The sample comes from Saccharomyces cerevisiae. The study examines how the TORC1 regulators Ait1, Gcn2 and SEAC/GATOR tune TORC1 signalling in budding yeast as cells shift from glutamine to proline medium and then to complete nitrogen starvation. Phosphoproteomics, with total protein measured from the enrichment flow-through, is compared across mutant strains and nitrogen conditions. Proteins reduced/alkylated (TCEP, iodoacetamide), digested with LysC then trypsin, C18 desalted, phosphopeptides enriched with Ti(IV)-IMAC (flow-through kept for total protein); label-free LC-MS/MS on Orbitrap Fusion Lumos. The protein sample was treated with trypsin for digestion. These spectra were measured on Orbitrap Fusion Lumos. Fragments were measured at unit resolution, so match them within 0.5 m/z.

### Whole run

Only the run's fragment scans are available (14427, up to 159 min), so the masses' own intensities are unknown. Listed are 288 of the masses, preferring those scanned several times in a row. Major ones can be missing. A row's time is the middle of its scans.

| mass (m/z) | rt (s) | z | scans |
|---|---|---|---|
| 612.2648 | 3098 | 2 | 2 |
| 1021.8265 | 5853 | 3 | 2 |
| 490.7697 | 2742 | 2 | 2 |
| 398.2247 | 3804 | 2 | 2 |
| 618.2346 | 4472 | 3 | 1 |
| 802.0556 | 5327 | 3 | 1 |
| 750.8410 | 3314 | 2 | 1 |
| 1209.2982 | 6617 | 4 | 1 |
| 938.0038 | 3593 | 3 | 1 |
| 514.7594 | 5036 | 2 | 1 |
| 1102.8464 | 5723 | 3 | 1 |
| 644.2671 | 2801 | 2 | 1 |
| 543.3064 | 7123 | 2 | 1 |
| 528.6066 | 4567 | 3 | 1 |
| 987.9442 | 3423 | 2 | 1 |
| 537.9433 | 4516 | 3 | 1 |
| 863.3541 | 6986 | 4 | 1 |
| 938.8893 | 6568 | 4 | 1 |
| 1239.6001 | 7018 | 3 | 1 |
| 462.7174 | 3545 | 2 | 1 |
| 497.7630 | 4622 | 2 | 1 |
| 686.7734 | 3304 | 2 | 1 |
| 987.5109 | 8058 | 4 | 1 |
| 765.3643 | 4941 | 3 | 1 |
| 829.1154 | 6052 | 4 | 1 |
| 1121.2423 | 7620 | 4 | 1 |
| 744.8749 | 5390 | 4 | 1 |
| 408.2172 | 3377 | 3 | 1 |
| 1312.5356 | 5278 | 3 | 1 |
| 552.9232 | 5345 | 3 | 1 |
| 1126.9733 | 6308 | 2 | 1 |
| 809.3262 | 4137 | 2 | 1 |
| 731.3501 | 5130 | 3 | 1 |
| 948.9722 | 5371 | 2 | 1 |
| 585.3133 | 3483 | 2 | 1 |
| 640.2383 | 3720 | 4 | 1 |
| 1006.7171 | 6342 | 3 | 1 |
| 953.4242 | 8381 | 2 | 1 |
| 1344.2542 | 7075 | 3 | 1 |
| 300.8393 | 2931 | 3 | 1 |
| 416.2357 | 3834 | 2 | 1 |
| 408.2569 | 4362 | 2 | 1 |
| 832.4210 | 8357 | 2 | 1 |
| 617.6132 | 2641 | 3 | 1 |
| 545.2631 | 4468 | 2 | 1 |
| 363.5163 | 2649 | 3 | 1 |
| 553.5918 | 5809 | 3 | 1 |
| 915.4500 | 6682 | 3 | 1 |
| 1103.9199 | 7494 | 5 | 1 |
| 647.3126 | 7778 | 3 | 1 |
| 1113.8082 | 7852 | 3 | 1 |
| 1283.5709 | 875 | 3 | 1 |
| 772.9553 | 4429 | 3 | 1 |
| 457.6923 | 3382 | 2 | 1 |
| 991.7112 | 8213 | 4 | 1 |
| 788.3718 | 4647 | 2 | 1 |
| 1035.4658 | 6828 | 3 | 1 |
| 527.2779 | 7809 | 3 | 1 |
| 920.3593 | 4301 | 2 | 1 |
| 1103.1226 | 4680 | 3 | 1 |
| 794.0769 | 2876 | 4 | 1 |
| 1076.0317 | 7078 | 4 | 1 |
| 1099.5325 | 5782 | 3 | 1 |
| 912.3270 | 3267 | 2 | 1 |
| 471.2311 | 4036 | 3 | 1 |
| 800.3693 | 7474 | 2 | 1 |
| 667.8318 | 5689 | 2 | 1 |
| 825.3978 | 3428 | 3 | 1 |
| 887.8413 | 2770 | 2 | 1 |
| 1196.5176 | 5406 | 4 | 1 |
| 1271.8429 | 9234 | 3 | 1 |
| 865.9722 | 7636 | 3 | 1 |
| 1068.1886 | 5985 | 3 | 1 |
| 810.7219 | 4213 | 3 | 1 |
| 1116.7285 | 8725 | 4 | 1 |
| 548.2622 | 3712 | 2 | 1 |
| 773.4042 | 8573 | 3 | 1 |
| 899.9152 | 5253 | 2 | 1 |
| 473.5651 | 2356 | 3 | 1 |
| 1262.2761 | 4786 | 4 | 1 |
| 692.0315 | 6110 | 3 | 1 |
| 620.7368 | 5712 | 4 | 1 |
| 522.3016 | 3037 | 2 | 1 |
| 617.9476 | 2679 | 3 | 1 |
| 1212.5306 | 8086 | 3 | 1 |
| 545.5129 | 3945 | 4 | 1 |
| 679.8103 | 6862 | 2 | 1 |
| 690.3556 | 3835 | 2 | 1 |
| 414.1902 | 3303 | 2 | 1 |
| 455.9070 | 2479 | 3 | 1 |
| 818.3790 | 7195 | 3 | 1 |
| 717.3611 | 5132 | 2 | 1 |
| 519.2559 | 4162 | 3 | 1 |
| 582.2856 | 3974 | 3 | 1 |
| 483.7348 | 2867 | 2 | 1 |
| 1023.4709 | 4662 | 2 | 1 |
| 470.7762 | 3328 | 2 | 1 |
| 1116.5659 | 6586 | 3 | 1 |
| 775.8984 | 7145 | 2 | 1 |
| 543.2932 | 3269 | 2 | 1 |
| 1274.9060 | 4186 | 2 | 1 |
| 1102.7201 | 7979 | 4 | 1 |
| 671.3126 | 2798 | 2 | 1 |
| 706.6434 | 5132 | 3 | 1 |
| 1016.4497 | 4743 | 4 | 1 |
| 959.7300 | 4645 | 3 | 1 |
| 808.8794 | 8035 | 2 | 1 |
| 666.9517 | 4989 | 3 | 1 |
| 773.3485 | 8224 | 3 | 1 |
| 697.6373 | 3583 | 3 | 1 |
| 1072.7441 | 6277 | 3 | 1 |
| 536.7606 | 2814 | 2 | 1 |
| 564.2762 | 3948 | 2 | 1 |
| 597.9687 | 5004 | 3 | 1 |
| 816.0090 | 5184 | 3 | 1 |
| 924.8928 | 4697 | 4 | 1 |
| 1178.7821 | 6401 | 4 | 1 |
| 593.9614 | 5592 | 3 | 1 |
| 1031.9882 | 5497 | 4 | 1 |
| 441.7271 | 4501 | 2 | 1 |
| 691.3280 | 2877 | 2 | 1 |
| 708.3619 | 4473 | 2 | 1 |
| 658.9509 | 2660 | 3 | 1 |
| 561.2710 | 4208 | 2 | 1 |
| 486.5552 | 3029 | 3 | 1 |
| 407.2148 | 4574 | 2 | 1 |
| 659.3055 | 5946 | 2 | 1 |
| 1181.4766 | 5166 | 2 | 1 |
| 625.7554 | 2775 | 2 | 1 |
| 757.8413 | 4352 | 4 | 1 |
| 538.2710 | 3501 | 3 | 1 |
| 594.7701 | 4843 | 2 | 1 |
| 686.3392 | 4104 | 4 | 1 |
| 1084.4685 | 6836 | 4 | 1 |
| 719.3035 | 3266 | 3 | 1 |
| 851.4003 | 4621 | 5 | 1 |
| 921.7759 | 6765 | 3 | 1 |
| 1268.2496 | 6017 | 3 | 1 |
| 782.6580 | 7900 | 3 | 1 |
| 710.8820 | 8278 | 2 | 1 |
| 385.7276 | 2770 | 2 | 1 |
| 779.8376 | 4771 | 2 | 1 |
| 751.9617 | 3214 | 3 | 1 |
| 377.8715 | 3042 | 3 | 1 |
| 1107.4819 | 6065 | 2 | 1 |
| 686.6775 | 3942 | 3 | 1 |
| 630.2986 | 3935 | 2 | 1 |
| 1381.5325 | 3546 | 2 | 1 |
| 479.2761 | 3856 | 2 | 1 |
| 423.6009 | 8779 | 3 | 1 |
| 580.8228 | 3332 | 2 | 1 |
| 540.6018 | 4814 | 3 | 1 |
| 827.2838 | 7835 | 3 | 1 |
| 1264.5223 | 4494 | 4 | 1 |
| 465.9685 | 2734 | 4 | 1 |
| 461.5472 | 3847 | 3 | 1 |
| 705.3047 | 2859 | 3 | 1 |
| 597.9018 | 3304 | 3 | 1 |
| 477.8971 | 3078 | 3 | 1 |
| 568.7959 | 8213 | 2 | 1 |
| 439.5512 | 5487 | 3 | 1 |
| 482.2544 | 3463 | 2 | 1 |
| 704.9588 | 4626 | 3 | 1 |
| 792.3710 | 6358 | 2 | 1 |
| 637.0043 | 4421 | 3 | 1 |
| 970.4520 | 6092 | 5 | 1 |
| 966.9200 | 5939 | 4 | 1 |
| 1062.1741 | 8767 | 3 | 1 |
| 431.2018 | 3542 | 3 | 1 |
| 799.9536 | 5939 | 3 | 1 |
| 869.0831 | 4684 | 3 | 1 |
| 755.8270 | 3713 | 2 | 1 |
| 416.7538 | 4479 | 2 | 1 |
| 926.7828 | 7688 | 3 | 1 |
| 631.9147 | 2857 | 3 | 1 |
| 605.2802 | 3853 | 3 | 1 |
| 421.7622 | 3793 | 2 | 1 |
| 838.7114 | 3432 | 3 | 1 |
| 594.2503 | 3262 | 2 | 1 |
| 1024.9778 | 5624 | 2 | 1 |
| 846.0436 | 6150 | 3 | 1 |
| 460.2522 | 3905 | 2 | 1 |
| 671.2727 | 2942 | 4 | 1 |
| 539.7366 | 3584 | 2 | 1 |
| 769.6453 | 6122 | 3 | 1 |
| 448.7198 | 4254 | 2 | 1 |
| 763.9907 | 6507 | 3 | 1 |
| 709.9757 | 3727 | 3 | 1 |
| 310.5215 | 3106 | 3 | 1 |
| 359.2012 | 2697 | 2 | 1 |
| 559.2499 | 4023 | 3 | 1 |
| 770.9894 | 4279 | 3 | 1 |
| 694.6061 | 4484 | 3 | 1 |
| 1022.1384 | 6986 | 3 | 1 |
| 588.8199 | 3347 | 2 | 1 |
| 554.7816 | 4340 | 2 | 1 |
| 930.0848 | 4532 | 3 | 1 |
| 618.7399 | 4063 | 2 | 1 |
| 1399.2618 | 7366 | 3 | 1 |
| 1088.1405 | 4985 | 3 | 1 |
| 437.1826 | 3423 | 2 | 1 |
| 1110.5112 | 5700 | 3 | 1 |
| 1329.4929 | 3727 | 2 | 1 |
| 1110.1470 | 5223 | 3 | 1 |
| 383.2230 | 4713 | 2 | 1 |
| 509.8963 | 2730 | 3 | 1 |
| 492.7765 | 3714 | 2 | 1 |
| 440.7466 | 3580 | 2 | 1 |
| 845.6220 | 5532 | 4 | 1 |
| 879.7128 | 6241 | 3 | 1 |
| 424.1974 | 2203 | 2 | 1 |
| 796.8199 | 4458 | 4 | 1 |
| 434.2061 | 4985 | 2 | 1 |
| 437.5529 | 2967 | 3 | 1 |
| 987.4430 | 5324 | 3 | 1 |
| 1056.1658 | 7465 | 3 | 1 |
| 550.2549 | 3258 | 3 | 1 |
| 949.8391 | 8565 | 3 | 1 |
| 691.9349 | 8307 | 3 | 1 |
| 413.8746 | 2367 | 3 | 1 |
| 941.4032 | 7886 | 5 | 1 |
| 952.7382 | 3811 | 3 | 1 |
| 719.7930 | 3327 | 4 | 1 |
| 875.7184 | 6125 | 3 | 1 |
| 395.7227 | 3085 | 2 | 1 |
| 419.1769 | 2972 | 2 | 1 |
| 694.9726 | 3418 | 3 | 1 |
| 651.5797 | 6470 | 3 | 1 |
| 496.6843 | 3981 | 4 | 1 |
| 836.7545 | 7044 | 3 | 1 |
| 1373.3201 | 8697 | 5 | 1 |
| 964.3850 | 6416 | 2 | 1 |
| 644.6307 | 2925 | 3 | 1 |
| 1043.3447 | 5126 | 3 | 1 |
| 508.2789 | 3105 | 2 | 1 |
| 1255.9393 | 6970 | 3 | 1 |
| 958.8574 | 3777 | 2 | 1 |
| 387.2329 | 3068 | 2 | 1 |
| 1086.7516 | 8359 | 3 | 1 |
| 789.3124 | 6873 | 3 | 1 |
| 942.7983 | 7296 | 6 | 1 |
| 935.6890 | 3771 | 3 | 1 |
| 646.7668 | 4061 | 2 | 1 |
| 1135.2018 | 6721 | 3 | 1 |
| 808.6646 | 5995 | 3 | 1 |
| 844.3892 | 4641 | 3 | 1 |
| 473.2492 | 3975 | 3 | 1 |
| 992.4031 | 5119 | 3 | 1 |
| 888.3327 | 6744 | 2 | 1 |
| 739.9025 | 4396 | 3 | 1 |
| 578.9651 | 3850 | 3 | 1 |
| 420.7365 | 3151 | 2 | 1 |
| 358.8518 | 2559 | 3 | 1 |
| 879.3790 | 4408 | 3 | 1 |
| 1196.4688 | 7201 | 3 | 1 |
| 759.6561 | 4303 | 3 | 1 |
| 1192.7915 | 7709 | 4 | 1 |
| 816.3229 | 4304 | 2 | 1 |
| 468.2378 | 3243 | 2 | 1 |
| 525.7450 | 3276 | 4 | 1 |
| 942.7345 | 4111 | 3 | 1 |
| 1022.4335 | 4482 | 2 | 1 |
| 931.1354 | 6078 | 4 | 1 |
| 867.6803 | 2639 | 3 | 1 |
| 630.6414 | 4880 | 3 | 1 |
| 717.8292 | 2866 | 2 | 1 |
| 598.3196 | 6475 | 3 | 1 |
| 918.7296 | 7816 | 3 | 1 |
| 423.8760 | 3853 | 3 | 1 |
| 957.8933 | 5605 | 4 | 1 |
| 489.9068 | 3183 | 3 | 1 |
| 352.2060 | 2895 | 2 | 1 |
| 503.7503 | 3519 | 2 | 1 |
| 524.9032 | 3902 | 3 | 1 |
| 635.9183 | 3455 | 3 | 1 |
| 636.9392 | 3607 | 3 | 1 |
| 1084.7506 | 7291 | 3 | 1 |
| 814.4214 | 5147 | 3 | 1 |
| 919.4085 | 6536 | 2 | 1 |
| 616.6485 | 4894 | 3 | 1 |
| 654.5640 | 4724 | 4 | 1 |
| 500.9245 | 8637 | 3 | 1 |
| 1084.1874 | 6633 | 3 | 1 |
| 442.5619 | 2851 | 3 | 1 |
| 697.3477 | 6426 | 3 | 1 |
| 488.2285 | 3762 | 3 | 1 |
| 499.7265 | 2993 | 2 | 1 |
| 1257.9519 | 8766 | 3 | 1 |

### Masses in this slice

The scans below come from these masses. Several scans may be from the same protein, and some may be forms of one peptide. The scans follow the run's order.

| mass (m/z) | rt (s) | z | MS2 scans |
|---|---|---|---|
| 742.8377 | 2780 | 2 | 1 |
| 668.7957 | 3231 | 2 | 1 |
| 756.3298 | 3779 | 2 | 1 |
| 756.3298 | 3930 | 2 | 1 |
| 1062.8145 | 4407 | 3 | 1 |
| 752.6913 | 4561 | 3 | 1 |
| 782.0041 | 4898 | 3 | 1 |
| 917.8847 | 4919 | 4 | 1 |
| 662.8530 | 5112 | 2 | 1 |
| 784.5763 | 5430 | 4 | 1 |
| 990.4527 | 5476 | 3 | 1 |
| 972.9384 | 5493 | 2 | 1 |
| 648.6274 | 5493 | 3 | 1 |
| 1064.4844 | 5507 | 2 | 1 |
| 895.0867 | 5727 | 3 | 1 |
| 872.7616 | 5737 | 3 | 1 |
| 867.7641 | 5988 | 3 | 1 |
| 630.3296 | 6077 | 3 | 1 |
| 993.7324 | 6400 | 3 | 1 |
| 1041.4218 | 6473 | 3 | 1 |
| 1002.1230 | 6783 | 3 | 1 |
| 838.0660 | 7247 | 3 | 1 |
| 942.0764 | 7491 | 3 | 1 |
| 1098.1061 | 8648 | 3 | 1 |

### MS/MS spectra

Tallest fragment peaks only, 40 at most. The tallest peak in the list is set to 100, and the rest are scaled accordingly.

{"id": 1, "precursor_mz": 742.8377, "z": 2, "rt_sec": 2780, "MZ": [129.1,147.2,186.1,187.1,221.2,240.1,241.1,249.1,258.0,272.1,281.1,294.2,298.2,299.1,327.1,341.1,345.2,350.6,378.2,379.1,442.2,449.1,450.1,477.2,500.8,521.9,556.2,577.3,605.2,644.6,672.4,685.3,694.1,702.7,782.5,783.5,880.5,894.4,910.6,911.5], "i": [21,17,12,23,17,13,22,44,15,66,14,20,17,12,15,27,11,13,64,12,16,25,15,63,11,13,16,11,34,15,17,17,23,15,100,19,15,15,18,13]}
Peak identities: 272.1 = y2 +PR, 880.5 = y7, 249.1 = b2 +(-17.03)-QH, 378.2 = b3 +E, 477.2 = b4 +V, 605.2 = b5 +Q, 341.1 = y3-H3PO4, 782.5 = y7-H3PO4, 221.2 = a2, 449.1 = a4, 577.3 = a5, 685.3 = y6-H3PO4 or b6-NH3, 379.1 = b3 isotope, 783.5 = y7-H3PO4 isotope
Rank 1: (-17.03)-QHEVQPESKS(+79.97)PR
Reliability: 0.95
Protein: Assembly-complementing factor 4 (ACF4, P47129)

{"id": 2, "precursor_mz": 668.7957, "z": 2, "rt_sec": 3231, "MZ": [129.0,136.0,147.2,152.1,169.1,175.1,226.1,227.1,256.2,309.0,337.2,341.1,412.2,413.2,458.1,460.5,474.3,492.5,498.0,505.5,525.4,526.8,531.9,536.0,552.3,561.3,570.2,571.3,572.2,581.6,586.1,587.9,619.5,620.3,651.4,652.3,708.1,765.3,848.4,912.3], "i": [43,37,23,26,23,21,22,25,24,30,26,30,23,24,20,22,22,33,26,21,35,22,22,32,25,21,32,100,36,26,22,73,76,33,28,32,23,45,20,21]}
Peak identities: 175.1 = y1 +R, 474.3 = y4 +AVE, 571.3 = y5 +P, 765.3 = y7 +GH, 912.3 = y8 +M(+15.99), 492.5 = y9++ +A, 581.6 = b11++, 526.8 = y10-H3PO4++, 169.1 = b2-H2O, 256.2 = b3-H3PO4, 619.5 = precursor-H3PO4++
Rank 1: SVS(+79.97)AM(+15.99)GHPAVER
Reliability: 0.50
Lower-ranked matches: S(+79.97)VSAM(+15.99)GHPAVER [0.50]
The site of the modification is ambiguous.
Protein: Serine/threonine-protein kinase AKL1 (AKL1, P38080)

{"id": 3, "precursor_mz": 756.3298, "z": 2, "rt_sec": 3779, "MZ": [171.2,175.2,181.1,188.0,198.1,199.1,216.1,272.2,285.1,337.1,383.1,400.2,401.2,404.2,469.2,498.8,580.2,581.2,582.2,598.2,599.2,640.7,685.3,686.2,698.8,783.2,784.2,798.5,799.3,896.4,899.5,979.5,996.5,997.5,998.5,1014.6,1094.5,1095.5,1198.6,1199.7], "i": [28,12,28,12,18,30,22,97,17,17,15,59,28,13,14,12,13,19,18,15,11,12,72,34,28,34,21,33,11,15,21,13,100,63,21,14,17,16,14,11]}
Peak identities: 175.2 = y1 +R, 272.2 = y2 +P, 783.2 = y6, 896.4 = y7 +I, 1094.5 = y9 +PT, 216.1 = b2 +QS, 469.2 = y4-H3PO4, 685.3 = y6-H3PO4, 798.5 = y7-H3PO4, 899.5 = y8-H3PO4, 979.5 = y8-H2O, 996.5 = y9-H3PO4, 498.8 = y9-H3PO4++, 1198.6 = y11-H3PO4, 198.1 = b2-H2O, 199.1 = b2-NH3, 285.1 = b3-H2O, 400.2 = b4-H2O, 188.0 = a2, 598.2 = y5-H3PO4 or b6-H2O, 686.2 = y6-H3PO4 isotope, 784.2 = y6 isotope, 1199.7 = y11-H3PO4 isotope
Rank 1: QSSDPTISEQS(+79.97)PR
Reliability: 0.99
Protein: Serine/threonine-protein kinase AKL1 (AKL1, P38080)

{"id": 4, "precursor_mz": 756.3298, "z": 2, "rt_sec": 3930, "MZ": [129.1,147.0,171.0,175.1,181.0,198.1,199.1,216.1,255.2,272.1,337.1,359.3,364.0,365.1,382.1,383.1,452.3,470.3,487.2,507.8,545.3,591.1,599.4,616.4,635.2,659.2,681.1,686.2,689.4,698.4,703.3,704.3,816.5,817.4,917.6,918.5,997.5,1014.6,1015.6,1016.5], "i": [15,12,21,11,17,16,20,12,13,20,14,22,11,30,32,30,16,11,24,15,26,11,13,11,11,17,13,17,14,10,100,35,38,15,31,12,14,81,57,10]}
The same precursor as scan 3, but 3 min later. A modification may sit on another residue here, which would move the fragments between the two sites. Recurring here: scan 3's b2, y1 and y2.
Peak identities: 175.1 = y1 +R, 272.1 = y2 +P, 359.3 = y3 +S, 487.2 = y4 +Q, 616.4 = y5 +E, 703.3 = y6 +S, 816.5 = y7 +I, 917.6 = y8 +T, 1014.6 = y9 +P, 507.8 = y9++, 216.1 = b2 +QS, 255.2 = y2-NH3, 599.4 = y5-NH3, 198.1 = b2-H2O, 199.1 = b2-NH3, 365.1 = b3-H2O, 470.3 = y4-NH3 or a4, 997.5 = y9-NH3 or a9, 704.3 = y6 isotope, 817.4 = y7 isotope, 918.5 = y8 isotope, 1015.6 = y9 isotope
Rank 1: QSS(+79.97)DPTISEQSPR
Reliability: 0.90
Lower-ranked matches: QS(+79.97)SDPTISEQSPR [0.05]
The site of the modification is ambiguous.
Protein: Serine/threonine-protein kinase AKL1 (AKL1, P38080)

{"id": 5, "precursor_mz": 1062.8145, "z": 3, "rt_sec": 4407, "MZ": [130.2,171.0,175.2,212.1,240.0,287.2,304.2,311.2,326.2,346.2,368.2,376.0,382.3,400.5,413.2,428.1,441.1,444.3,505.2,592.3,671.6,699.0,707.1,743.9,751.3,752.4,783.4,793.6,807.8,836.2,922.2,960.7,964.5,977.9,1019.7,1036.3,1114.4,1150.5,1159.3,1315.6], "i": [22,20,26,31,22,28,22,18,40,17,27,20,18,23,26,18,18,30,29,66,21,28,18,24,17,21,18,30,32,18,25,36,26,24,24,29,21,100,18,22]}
Peak identities: no ion series assigned
Rank 1: unassigned

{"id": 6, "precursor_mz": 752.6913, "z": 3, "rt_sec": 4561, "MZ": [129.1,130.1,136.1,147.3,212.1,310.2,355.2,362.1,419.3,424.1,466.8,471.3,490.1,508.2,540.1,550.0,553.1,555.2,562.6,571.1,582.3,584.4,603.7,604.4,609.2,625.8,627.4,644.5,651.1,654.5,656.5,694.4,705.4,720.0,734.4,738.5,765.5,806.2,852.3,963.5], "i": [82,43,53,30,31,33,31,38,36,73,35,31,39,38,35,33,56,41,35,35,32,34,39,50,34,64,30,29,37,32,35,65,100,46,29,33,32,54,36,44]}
Peak identities: 147.3 = y1 +K, 362.1 = y3 +QS, 419.3 = y4 +G, 490.1 = y5 +A, 705.4 = y7 +TN, 806.2 = y8 +T, 654.5 = y12++, 471.3 = b5, 584.4 = b6 +L, 540.1 = b10++, 129.1 = y1-H2O, 734.4 = b7-NH3, 604.4 = y6 or b11++, 720.0 = precursor-H3PO4+++
Rank 1: KTAGLLS(+79.97)PTEENETTNAGQSK
Reliability: 0.95
Protein: Transcription factor tau 55 kDa subunit (TFC7, Q12415)

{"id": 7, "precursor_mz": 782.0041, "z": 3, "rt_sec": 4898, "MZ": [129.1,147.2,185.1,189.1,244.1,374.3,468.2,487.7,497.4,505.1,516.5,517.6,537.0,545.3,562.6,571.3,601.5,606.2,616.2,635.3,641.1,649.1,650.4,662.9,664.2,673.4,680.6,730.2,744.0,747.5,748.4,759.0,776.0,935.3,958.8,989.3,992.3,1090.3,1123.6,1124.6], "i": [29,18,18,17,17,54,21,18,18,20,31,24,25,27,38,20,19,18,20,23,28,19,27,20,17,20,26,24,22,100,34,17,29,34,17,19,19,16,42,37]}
Peak identities: 147.2 = y1 +K, 650.4 = y5, 747.5 = y6 +P, 374.3 = y6++, 935.3 = y8 +ST, 1123.6 = y10 +ST, 662.9 = y17+++, 744.0 = y19+++ +KD, 244.1 = b2 +DK, 129.1 = y1-H2O, 545.3 = y4-H2O, 989.3 = b8-H2O, 606.2 = b11-H3PO4++, 562.6 = y10++ or b10-H3PO4++, 776.0 = precursor-H2O+++, 748.4 = y6 isotope, 1124.6 = y10 isotope
Rank 1: DKDS(+79.97)NS(+79.97)SITISTSTPSEMRK
Reliability: 0.30
Lower-ranked matches: DKDS(+79.97)NSS(+79.97)ITISTSTPSEMRK [0.20]; DKDSNS(+79.97)S(+79.97)ITISTSTPSEMRK [0.20]; DKDS(+79.97)NSSIT(+79.97)ISTSTPSEMRK [0.05]
The site of the modification is ambiguous.
Protein: Serine/threonine-protein kinase AKL1 (AKL1, P38080), if the peptide is right

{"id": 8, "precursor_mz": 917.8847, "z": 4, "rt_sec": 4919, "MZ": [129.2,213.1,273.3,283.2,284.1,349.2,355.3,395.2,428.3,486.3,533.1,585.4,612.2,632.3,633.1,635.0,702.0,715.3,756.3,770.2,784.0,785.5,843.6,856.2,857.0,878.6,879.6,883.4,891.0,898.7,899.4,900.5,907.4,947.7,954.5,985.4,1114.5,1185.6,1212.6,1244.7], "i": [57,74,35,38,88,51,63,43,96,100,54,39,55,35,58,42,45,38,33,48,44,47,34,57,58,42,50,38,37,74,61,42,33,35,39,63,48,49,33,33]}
Peak identities: 349.2 = y3 +SSR, 486.3 = y4 +H, 883.4 = y7 +DS(+79.97)D, 954.5 = y8 +A, 1212.6 = y10 +EE, 899.4 = y16++, 947.7 = y17++ +P, 702.0 = b13++, 985.4 = y9-H3PO4, 1114.5 = y10-H3PO4, 1185.6 = y11-H3PO4
Rank 1: QGNNEETDKETGVIEEPDAVNDAEEADS(+79.97)DHSSR with an M+1 precursor
Reliability: 0.90
Protein: THO complex subunit MFT1 (MFT1, P33441)

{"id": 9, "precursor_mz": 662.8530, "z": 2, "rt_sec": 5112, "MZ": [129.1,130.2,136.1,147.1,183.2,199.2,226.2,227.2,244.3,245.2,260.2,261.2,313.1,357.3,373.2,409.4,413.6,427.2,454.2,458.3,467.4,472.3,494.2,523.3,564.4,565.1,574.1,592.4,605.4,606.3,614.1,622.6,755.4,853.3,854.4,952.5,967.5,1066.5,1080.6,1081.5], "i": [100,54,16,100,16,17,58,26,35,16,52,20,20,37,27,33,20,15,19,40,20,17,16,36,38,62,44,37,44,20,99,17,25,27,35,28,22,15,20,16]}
Peak identities: 147.1 = y1 +K, 260.2 = y2 +L, 373.2 = y3 +L, 472.3 = y4 +V, 458.3 = y8++, 244.3 = b2 +KD, 853.3 = b7, 952.5 = b8 +V, 129.1 = y1-H2O, 454.2 = y4-H2O, 226.2 = b2-H2O, 313.1 = b3-H3PO4, 427.2 = b4-H3PO4, 755.4 = b7-H3PO4, 854.4 = b8-H3PO4, 967.5 = b9-H3PO4, 1080.6 = b10-H3PO4, 614.1 = precursor-H3PO4++
Rank 1: KDS(+79.97)NTNIVLLK
Reliability: 0.70
Lower-ranked matches: KDSNT(+79.97)NIVLLK [0.30]
The site of the modification is ambiguous.
Protein: Mannosyl phosphorylinositol ceramide synthase SUR1 (SUR1, P33300)

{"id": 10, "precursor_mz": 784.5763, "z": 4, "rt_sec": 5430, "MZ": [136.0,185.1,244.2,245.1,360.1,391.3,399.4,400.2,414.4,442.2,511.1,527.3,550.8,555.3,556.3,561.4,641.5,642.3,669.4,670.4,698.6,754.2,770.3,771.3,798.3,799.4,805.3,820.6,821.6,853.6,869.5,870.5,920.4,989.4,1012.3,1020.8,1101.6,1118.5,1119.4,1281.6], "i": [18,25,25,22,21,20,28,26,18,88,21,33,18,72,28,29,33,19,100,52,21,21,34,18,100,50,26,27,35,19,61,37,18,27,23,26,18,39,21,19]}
Peak identities: 561.4 = y4, 805.3 = y6 +ED, 920.4 = y7 +D, 442.2 = b4, 555.3 = b5 +L, 669.4 = b6 +N, 798.3 = b7 +E, 821.6 = b15++, 989.4 = y8-H3PO4, 1118.5 = y9-H3PO4, 1281.6 = y10-H3PO4, 244.2 = a2, 527.3 = a5, 641.5 = y10-H3PO4++ or a6, 869.5 = b8 or y13++, 136.0 = imm(Y), 556.3 = b5 isotope, 670.4 = b6 isotope, 799.4 = b7 isotope, 1119.4 = y9-H3PO4 isotope
Rank 1: RDGLLNEAEGDNIDEDYES(+79.97)DEDEERK
Reliability: 0.99
Protein: THO complex subunit MFT1 (MFT1, P33441)

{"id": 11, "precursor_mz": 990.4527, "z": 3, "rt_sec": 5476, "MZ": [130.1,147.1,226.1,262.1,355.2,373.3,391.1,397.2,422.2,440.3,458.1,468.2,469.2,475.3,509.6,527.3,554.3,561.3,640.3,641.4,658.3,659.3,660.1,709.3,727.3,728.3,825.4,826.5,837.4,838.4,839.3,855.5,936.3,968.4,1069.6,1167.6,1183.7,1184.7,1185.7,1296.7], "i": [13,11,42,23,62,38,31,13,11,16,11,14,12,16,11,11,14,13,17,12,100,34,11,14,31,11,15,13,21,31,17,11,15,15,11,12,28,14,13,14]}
Peak identities: 147.1 = y1 +K, 262.1 = y2 +D, 391.1 = y3 +E, 561.3 = y5 +GI, 658.3 = y6 +P, 825.4 = y7 +S(+79.97), 1167.6 = y10 +TIQ, 475.3 = b5, 130.1 = y1-NH3, 640.3 = y6-H2O, 727.3 = y7-H3PO4, 855.5 = y8-H3PO4, 936.3 = y8-NH3, 968.4 = y9-H3PO4, 1069.6 = y10-H3PO4, 1296.7 = y12-H3PO4, 458.1 = b5-NH3, 728.3 = y7-H3PO4 isotope
Rank 1: TTSNANSSGTANNPQEINTIQS(+79.97)PGIEDK with an M+1 precursor
Reliability: 0.90
Protein: Serine/threonine-protein kinase AKL1 (AKL1, P38080)

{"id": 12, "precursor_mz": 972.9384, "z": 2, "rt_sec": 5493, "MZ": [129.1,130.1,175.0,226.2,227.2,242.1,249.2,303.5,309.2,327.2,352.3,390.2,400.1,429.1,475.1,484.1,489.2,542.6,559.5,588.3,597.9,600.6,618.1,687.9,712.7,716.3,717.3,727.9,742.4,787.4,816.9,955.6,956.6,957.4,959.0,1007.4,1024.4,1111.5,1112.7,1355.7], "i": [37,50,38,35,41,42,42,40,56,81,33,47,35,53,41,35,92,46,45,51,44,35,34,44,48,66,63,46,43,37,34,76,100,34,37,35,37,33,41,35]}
Peak identities: 175.0 = y1 +R, 390.2 = y3 +SQ, 489.2 = y4 +V, 588.3 = y5 +V, 716.3 = y6 +Q, 787.4 = y7 +A, 955.6 = y9 +PA, 1024.4 = y10-H3PO4, 1111.5 = y11-H3PO4, 475.1 = b4-NH3
Rank 1: ENTFENSS(+79.97)PAAQVVSQR with an M+1 precursor
Reliability: 0.75
Lower-ranked matches: ENTFENS(+79.97)SPAAQVVSQR with an M+1 precursor [0.10]; ENT(+79.97)FENSSPAAQVVSQR with an M+1 precursor [0.10]
The site of the modification is ambiguous.
Protein: Vacuolar protein sorting-associated protein 72 (VPS72, Q03388)

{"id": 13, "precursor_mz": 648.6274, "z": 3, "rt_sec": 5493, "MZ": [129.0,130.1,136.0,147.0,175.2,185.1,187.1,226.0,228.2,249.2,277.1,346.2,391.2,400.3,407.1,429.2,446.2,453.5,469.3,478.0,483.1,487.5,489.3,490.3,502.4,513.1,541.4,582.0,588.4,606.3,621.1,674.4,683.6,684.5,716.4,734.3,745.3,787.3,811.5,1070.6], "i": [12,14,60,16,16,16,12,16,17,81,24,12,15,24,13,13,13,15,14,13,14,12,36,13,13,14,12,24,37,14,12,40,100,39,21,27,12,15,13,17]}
Peak identities: 175.2 = y1 +R, 489.3 = y4 +VSQ, 588.4 = y5 +V, 716.4 = y6 +Q, 787.3 = y7 +A, 621.1 = b5, 469.3 = y9-H2O++, 513.1 = y10-H3PO4++, 226.0 = b2-H2O, 446.2 = b8-H3PO4++, 490.3 = y4 isotope
Rank 1: ENTFENSS(+79.97)PAAQVVSQR
Reliability: 0.65
Lower-ranked matches: ENT(+79.97)FENSSPAAQVVSQR [0.25]; ENTFENS(+79.97)SPAAQVVSQR [0.10]
The site of the modification is ambiguous.
Protein: Vacuolar protein sorting-associated protein 72 (VPS72, Q03388)

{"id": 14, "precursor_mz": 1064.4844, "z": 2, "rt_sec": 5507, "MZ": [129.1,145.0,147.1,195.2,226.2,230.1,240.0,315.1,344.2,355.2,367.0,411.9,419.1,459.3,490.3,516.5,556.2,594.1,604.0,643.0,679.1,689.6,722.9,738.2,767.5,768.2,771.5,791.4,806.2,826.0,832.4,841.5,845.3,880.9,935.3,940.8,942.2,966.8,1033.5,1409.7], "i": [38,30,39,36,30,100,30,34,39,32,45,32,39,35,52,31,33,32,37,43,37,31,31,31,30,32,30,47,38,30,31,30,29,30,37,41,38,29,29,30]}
Compared with scan 6, this peptide measures about 128.10 Da lighter. Shared peaks include scan 6's y1, y4, y5 and y8.
Peak identities: 147.1 = y1 +K, 419.1 = y4 +GQS, 490.3 = y5 +A, 604.0 = y6 +N, 806.2 = y8 +TT, 935.3 = y9 +E, 230.1 = b3 +TAG, 145.0 = a2
Rank 1: TAGLLS(+79.97)PTEENETTNAGQSK
Reliability: 0.85
Protein: Transcription factor tau 55 kDa subunit (TFC7, Q12415)

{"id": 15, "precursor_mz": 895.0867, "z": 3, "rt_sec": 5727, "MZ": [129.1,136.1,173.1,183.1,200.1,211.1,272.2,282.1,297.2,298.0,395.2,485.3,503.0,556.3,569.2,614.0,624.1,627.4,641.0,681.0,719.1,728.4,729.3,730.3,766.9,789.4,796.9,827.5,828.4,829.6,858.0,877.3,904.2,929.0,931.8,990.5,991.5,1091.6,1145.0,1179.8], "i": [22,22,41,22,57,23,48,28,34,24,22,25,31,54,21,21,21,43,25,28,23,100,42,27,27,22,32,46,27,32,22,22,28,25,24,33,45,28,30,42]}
Peak identities: 272.2 = y2 +PR, 485.3 = y5 +AAA, 556.3 = y6 +A, 627.4 = y7 +A, 728.4 = y8 +T, 827.5 = y9 +V, 990.5 = y10 +Y, 1091.6 = y11 +T, 991.5 = y19++, 211.1 = b2-NH3, 297.2 = b3-H2O, 395.2 = b4-NH3, 200.1 = a2, 136.1 = imm(Y), 729.3 = y8 isotope, 828.4 = y9 isotope
Rank 1: NISPDSSLSHNASS(+79.97)NTYVTAAAAAPR with an M+1 precursor
Reliability: 0.30
Lower-ranked matches: NISPDSSLSHNAS(+79.97)SNTYVTAAAAAPR with an M+1 precursor [0.20]; NIS(+79.97)PDSSLSHNASSNTYVTAAAAAPR with an M+1 precursor [0.10]; NISPDSSLS(+79.97)HNASSNTYVTAAAAAPR with an M+1 precursor [0.10]
The site of the modification is ambiguous.
Protein: Protein GDS1 (GDS1, P41913), if the peptide is right

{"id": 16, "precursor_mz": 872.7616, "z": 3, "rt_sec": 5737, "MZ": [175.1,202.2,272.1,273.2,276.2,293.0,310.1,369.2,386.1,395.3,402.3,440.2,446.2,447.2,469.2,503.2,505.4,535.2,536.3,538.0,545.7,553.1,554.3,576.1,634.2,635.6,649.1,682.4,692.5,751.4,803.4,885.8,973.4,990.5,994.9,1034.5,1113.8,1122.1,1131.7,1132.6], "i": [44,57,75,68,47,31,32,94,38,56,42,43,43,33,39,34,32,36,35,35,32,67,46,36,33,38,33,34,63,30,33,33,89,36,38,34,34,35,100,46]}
Peak identities: 175.1 = y1 +R, 272.1 = y2 +P, 369.2 = y3 +P, 692.5 = y6 +PLL, 1034.5 = y10, 1131.7 = y11 +P, 973.4 = y18++, 276.2 = b2 +M(+15.99)Q, 503.2 = b4 +NI, 885.8 = b16++, 1132.6 = y11 isotope
Rank 1: M(+15.99)QNIAPSRSSEST(+79.97)PTSGPPLLPPR
Reliability: 0.30
Lower-ranked matches: M(+15.99)QNIAPSRS(+79.97)SESTPTSGPPLLPPR [0.20]; M(+15.99)QNIAPSRSS(+79.97)ESTPTSGPPLLPPR [0.20]; M(+15.99)QNIAPS(+79.97)RSSESTPTSGPPLLPPR [0.15]
The site of the modification is ambiguous.
Protein: Assembly-complementing factor 4 (ACF4, P47129)

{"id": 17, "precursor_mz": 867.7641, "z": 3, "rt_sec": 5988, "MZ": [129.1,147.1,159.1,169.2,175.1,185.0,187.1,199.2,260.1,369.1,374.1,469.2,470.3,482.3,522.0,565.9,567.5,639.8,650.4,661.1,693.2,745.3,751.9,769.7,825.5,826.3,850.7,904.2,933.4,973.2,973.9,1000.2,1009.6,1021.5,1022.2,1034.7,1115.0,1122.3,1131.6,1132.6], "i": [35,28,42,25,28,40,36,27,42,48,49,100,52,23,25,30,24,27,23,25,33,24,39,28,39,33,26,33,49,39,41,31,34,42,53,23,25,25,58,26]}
Peak identities: 175.1 = y1 +R, 369.1 = y3 +PP, 185.0 = y3++, 482.3 = y4 +L, 933.4 = y9, 1034.7 = y10 +T, 1131.6 = y11 +P, 973.9 = y18++, 1022.2 = y19++ +P, 260.1 = b2 +MQ, 374.1 = b3 +N, 1122.3 = y22-H3PO4++, 469.2 = b4-H2O, 825.5 = b15-H2O++, 1132.6 = y11 isotope
Rank 1: MQNIAPSRSSEST(+79.97)PTSGPPLLPPR with an M+1 precursor
Reliability: 0.25
Lower-ranked matches: MQNIAPSRSS(+79.97)ESTPTSGPPLLPPR with an M+1 precursor [0.20]; MQNIAPSRS(+79.97)SESTPTSGPPLLPPR with an M+1 precursor [0.20]; MQNIAPSRSSES(+79.97)TPTSGPPLLPPR with an M+1 precursor [0.15]
The site of the modification is ambiguous.
Protein: Assembly-complementing factor 4 (ACF4, P47129), if the peptide is right

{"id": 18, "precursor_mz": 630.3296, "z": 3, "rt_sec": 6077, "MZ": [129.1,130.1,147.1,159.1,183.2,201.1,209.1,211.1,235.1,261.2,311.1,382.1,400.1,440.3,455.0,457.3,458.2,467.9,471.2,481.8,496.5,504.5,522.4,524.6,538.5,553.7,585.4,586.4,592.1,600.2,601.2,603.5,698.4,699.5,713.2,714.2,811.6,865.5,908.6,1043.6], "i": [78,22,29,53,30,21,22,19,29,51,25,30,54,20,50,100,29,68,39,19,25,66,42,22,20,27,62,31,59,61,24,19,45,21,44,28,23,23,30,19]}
Peak identities: 147.1 = y1 +K, 261.2 = y2 +N, 457.3 = y4 +PV, 585.4 = y5 +K, 698.4 = y6 +L, 811.6 = y7 +L, 908.6 = y8 +P, 455.0 = y8++, 592.1 = y15+++, 400.1 = b3 +DFH, 471.2 = b4 +A, 600.2 = b5 +E, 713.2 = b6 +L, 129.1 = y1-H2O, 440.3 = y4-NH3, 496.5 = y9-H3PO4++, 235.1 = a2, 458.2 = y4 isotope, 586.4 = y5 isotope, 601.2 = b5 isotope, 699.5 = y6 isotope
Rank 1: DFHAELST(+79.97)PLLKPVNK
Reliability: 0.95
Protein: Homocitrate synthase, mitochondrial (LYS21, Q12122)

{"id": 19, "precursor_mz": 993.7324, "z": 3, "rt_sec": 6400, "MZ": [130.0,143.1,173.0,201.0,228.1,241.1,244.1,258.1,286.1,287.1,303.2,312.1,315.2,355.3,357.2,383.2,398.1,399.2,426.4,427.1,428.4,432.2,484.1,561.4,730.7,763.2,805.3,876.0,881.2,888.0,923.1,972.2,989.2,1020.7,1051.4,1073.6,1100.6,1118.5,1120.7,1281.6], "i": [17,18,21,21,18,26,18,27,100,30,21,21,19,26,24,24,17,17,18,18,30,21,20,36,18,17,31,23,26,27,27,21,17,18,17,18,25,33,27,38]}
Against scan 10, the neutral mass is about 156.10 Da lighter. Recurring here: scan 10's y4 and y6. Shifted by that mass: that scan's b4 to 286.1 (b3 here).
Peak identities: 303.2 = y2 +RK, 432.2 = y3 +E, 561.4 = y4 +E, 805.3 = y6 +ED, 173.0 = b2 +DG, 286.1 = b3 +L, 357.2 = b7++, 130.0 = y1-NH3, 989.2 = y8-H3PO4, 1118.5 = y9-H3PO4, 1281.6 = y10-H3PO4, 1020.7 = y17-H3PO4++, 1120.7 = y19-H3PO4++, 258.1 = a3
Rank 1: DGLLNEAEGDNIDEDYES(+79.97)DEDEERK
Reliability: 0.99
Protein: THO complex subunit MFT1 (MFT1, P33441)

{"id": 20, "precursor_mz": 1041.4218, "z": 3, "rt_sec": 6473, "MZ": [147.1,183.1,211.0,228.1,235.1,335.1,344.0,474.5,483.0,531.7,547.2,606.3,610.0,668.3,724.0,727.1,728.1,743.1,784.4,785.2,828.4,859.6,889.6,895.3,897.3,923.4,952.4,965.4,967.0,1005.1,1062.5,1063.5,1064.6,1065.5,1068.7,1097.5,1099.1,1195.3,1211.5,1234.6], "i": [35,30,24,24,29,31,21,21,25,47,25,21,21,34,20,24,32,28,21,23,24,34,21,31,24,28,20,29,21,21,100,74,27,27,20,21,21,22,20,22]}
Peak identities: 147.1 = y1 +K, 335.1 = y3 +GM, 727.1 = y6 +NYD, 828.4 = y7 +T, 965.4 = y8 +H, 1062.5 = y9 +P, 531.7 = y9++, 668.3 = y12++ +SGE, 897.3 = y16++, 1068.7 = y19++ +DVE, 228.1 = b2 +LN, 952.4 = y17-H2O++, 211.0 = b2-NH3, 1099.1 = b21-H3PO4++, 1063.5 = y9 isotope
Rank 1: LNN(+0.98)GSGT(+79.97)FDDVELDNDSGEPHTNYDGMK
Reliability: 0.60
Lower-ranked matches: LNNGSGT(+79.97)FDDVELDN(+0.98)DSGEPHTNYDGMK [0.25]
Protein: Phospholipid-transporting ATPase DNF1 (DNF1, P32660)

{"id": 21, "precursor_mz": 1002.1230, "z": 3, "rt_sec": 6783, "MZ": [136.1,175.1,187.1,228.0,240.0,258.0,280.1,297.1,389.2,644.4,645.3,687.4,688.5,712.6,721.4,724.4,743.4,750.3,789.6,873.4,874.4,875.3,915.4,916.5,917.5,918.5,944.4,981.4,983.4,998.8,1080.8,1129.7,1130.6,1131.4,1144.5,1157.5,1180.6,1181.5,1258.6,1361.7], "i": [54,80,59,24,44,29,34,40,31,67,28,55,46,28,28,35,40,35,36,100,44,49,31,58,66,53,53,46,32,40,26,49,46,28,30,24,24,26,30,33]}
Peak identities: 175.1 = y1 +R, 389.2 = y3 +VD, 687.4 = y6 +ANI, 873.4 = y8 +GE, 944.4 = y9 +A, 1129.7 = y11 +QG, 1258.6 = y12 +E, 743.4 = y14++ +NL, 916.5 = y24+++, 187.1 = b2 +VS, 258.0 = b3 +A, 1157.5 = y21-H3PO4++, 915.4 = b9-H3PO4, 721.4 = a7, 136.1 = imm(Y), 874.4 = y8 isotope
Rank 1: VSADYGRPS(+79.97)LDYDNLEQGAGEANIVDR
Reliability: 0.65
Lower-ranked matches: VSADYGRPSLDY(+79.97)DNLEQGAGEANIVDR [0.15]
The site of the modification is ambiguous.
Protein: Phospholipid-transporting ATPase DNF1 (DNF1, P32660)

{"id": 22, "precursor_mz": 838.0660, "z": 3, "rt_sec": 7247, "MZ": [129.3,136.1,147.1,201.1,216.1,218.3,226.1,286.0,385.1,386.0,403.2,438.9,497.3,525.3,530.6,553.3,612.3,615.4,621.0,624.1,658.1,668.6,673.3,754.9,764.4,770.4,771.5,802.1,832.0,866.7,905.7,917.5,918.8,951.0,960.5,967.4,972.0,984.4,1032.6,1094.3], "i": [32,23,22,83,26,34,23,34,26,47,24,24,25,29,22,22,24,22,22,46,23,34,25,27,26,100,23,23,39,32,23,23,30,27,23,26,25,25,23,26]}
Peak identities: 147.1 = y1 +K, 218.3 = y2 +A, 673.3 = y7, 770.4 = y8 +P, 386.0 = y8++, 917.5 = y9 +F, 1032.6 = y10 +D, 951.0 = y18++, 612.3 = b5, 201.1 = a2, 832.0 = precursor-H2O+++, 771.5 = y8 isotope
Rank 1: DISES(+79.97)PERTVSQADFPGLEGVAK
Reliability: 0.50
Lower-ranked matches: DIS(+79.97)ESPERTVSQADFPGLEGVAK [0.35]
The site of the modification is ambiguous.
Protein: Threonine--tRNA ligase, cytoplasmic (THS1, P04801)

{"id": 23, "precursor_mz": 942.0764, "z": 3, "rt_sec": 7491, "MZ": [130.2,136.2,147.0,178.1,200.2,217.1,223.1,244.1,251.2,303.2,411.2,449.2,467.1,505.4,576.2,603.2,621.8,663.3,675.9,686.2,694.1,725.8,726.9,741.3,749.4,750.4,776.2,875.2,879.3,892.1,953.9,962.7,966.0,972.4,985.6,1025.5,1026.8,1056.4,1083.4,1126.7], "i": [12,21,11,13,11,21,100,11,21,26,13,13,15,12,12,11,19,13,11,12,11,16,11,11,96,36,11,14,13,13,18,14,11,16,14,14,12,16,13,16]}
Peak identities: 147.0 = y1 +K, 303.2 = y2 +R, 505.4 = y4 +SD, 749.4 = y6 +PF, 1025.5 = y8 +YI, 1126.7 = y9 +T, 251.2 = b2 +SY, 467.1 = b4 +DT, 776.2 = b13++, 130.2 = y1-NH3, 1056.4 = y17-H2O++, 449.2 = b4-H2O, 223.1 = a2, 136.2 = imm(Y), 750.4 = y6 isotope
Rank 1: SYDTIDETDDQTS(+79.97)FTYIPFSDRK
Reliability: 0.35
Lower-ranked matches: SYDTIDETDDQT(+79.97)SFTYIPFSDRK [0.25]; SYDTIDET(+79.97)DDQTSFTYIPFSDRK [0.15]; SYDT(+79.97)IDETDDQTSFTYIPFSDRK [0.05]
The site of the modification is ambiguous.
Protein: Transcription factor tau 55 kDa subunit (TFC7, Q12415)

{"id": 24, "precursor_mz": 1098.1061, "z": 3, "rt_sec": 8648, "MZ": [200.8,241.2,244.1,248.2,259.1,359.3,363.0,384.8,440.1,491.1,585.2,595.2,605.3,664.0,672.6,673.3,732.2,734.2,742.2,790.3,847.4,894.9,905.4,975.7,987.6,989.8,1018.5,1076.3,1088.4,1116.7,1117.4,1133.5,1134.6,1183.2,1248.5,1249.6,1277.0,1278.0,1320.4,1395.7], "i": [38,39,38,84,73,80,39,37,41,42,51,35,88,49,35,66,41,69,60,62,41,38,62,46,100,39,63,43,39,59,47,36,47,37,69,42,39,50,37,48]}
Peak identities: 248.2 = y2 +TK, 491.1 = y4 +NE, 605.3 = y5 +N, 734.2 = y6 +E, 847.4 = y7 +I, 1076.3 = y9 +ND, 1133.5 = y10 +G, 1248.5 = y11 +D, 1395.7 = y12 +F, 259.1 = b3 +SGN, 742.2 = b8-H3PO4, 905.4 = b9-H3PO4, 1018.5 = b10-H3PO4, 1249.6 = y11 isotope
Rank 1: SGNIS(+79.97)GDEYLS(+79.97)QEEEVFDGNDIENNETK
Reliability: 0.55
Lower-ranked matches: S(+79.97)GNISGDEYLS(+79.97)QEEEVFDGNDIENNETK [0.30]
The site of the modification is ambiguous.
Protein: Transcription initiation factor IIF subunit beta (TFG2, P41896)

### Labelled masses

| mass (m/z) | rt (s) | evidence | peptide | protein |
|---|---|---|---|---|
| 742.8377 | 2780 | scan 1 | (-17.03)-QHEVQPESKS(+79.97)PR | ACF4 |
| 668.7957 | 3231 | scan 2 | SVS(+79.97)AM(+15.99)GHPAVER (site uncertain) | AKL1 |
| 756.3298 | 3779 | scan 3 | QSSDPTISEQS(+79.97)PR | AKL1 |
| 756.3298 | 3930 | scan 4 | QSS(+79.97)DPTISEQSPR (site uncertain) | AKL1 |
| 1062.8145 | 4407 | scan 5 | no label | - |
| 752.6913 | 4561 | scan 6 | KTAGLLS(+79.97)PTEENETTNAGQSK | TFC7 |
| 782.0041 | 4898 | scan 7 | DKDS(+79.97)NS(+79.97)SITISTSTPSEMRK (only a guess) | AKL1, if the peptide is right |
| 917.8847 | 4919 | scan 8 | QGNNEETDKETGVIEEPDAVNDAEEADS(+79.97)DHSSR with an M+1 precursor | MFT1 |
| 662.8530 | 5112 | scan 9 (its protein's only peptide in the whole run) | KDS(+79.97)NTNIVLLK (site uncertain) | SUR1 (rests on one peptide) |
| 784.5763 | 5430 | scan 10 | RDGLLNEAEGDNIDEDYES(+79.97)DEDEERK | MFT1 |
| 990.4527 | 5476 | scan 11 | TTSNANSSGTANNPQEINTIQS(+79.97)PGIEDK with an M+1 precursor | AKL1 |
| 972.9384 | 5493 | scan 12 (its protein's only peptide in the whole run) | ENTFENSS(+79.97)PAAQVVSQR with an M+1 precursor (site uncertain) | VPS72 (rests on one peptide) |
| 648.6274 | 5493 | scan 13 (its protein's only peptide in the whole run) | ENTFENSS(+79.97)PAAQVVSQR (site uncertain) | VPS72 (rests on one peptide) |
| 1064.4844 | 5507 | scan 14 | TAGLLS(+79.97)PTEENETTNAGQSK | TFC7 |
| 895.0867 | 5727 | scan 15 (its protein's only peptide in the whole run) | NISPDSSLSHNASS(+79.97)NTYVTAAAAAPR with an M+1 precursor (only a guess) | GDS1, if the peptide is right (rests on one peptide) |
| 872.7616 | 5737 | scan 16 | M(+15.99)QNIAPSRSSEST(+79.97)PTSGPPLLPPR (site uncertain) | ACF4 |
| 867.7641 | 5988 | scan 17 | MQNIAPSRSSEST(+79.97)PTSGPPLLPPR with an M+1 precursor (only a guess) | ACF4, if the peptide is right |
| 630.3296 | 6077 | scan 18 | DFHAELST(+79.97)PLLKPVNK | LYS21 |
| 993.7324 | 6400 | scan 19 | DGLLNEAEGDNIDEDYES(+79.97)DEDEERK | MFT1 |
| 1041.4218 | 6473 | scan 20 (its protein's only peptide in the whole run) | LNN(+0.98)GSGT(+79.97)FDDVELDNDSGEPHTNYDGMK (uncertain) | DNF1 (rests on one peptide) |
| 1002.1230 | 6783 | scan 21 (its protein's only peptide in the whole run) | VSADYGRPS(+79.97)LDYDNLEQGAGEANIVDR (site uncertain) | DNF1 (rests on one peptide) |
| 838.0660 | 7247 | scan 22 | DISES(+79.97)PERTVSQADFPGLEGVAK (site uncertain) | THS1 |
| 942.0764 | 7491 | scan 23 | SYDTIDETDDQTS(+79.97)FTYIPFSDRK (site uncertain) | TFC7 |
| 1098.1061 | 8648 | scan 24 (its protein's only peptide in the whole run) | SGNIS(+79.97)GDEYLS(+79.97)QEEEVFDGNDIENNETK (site uncertain) | TFG2 (rests on one peptide) |

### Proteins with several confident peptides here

- Scans 1 and 16: 2 peptides of Assembly-complementing factor 4 (ACF4, P47129). These scans cover residues 35-46 and 200-223 of its 309 residues. Scan 17 may belong here too.
- Scans 2, 3, 4 and 11: 3 peptides of Serine/threonine-protein kinase AKL1 (AKL1, P38080). These scans cover residues 10-21, 437-464 and 494-506 of its 1108 residues. Scan 7 may belong here too.
- Scans 6, 14 and 23: 3 peptides of Transcription factor tau 55 kDa subunit (TFC7, Q12415). These scans cover residues 213-235 and 359-379 of its 435 residues.
- Scans 8, 10 and 19: 3 peptides of THO complex subunit MFT1 (MFT1, P33441). These scans cover residues 248-273 and 341-373 of its 392 residues.
- Scans 20 and 21: 2 peptides of Phospholipid-transporting ATPase DNF1 (DNF1, P32660). These scans cover residues 88-115 and 357-383 of its 1571 residues.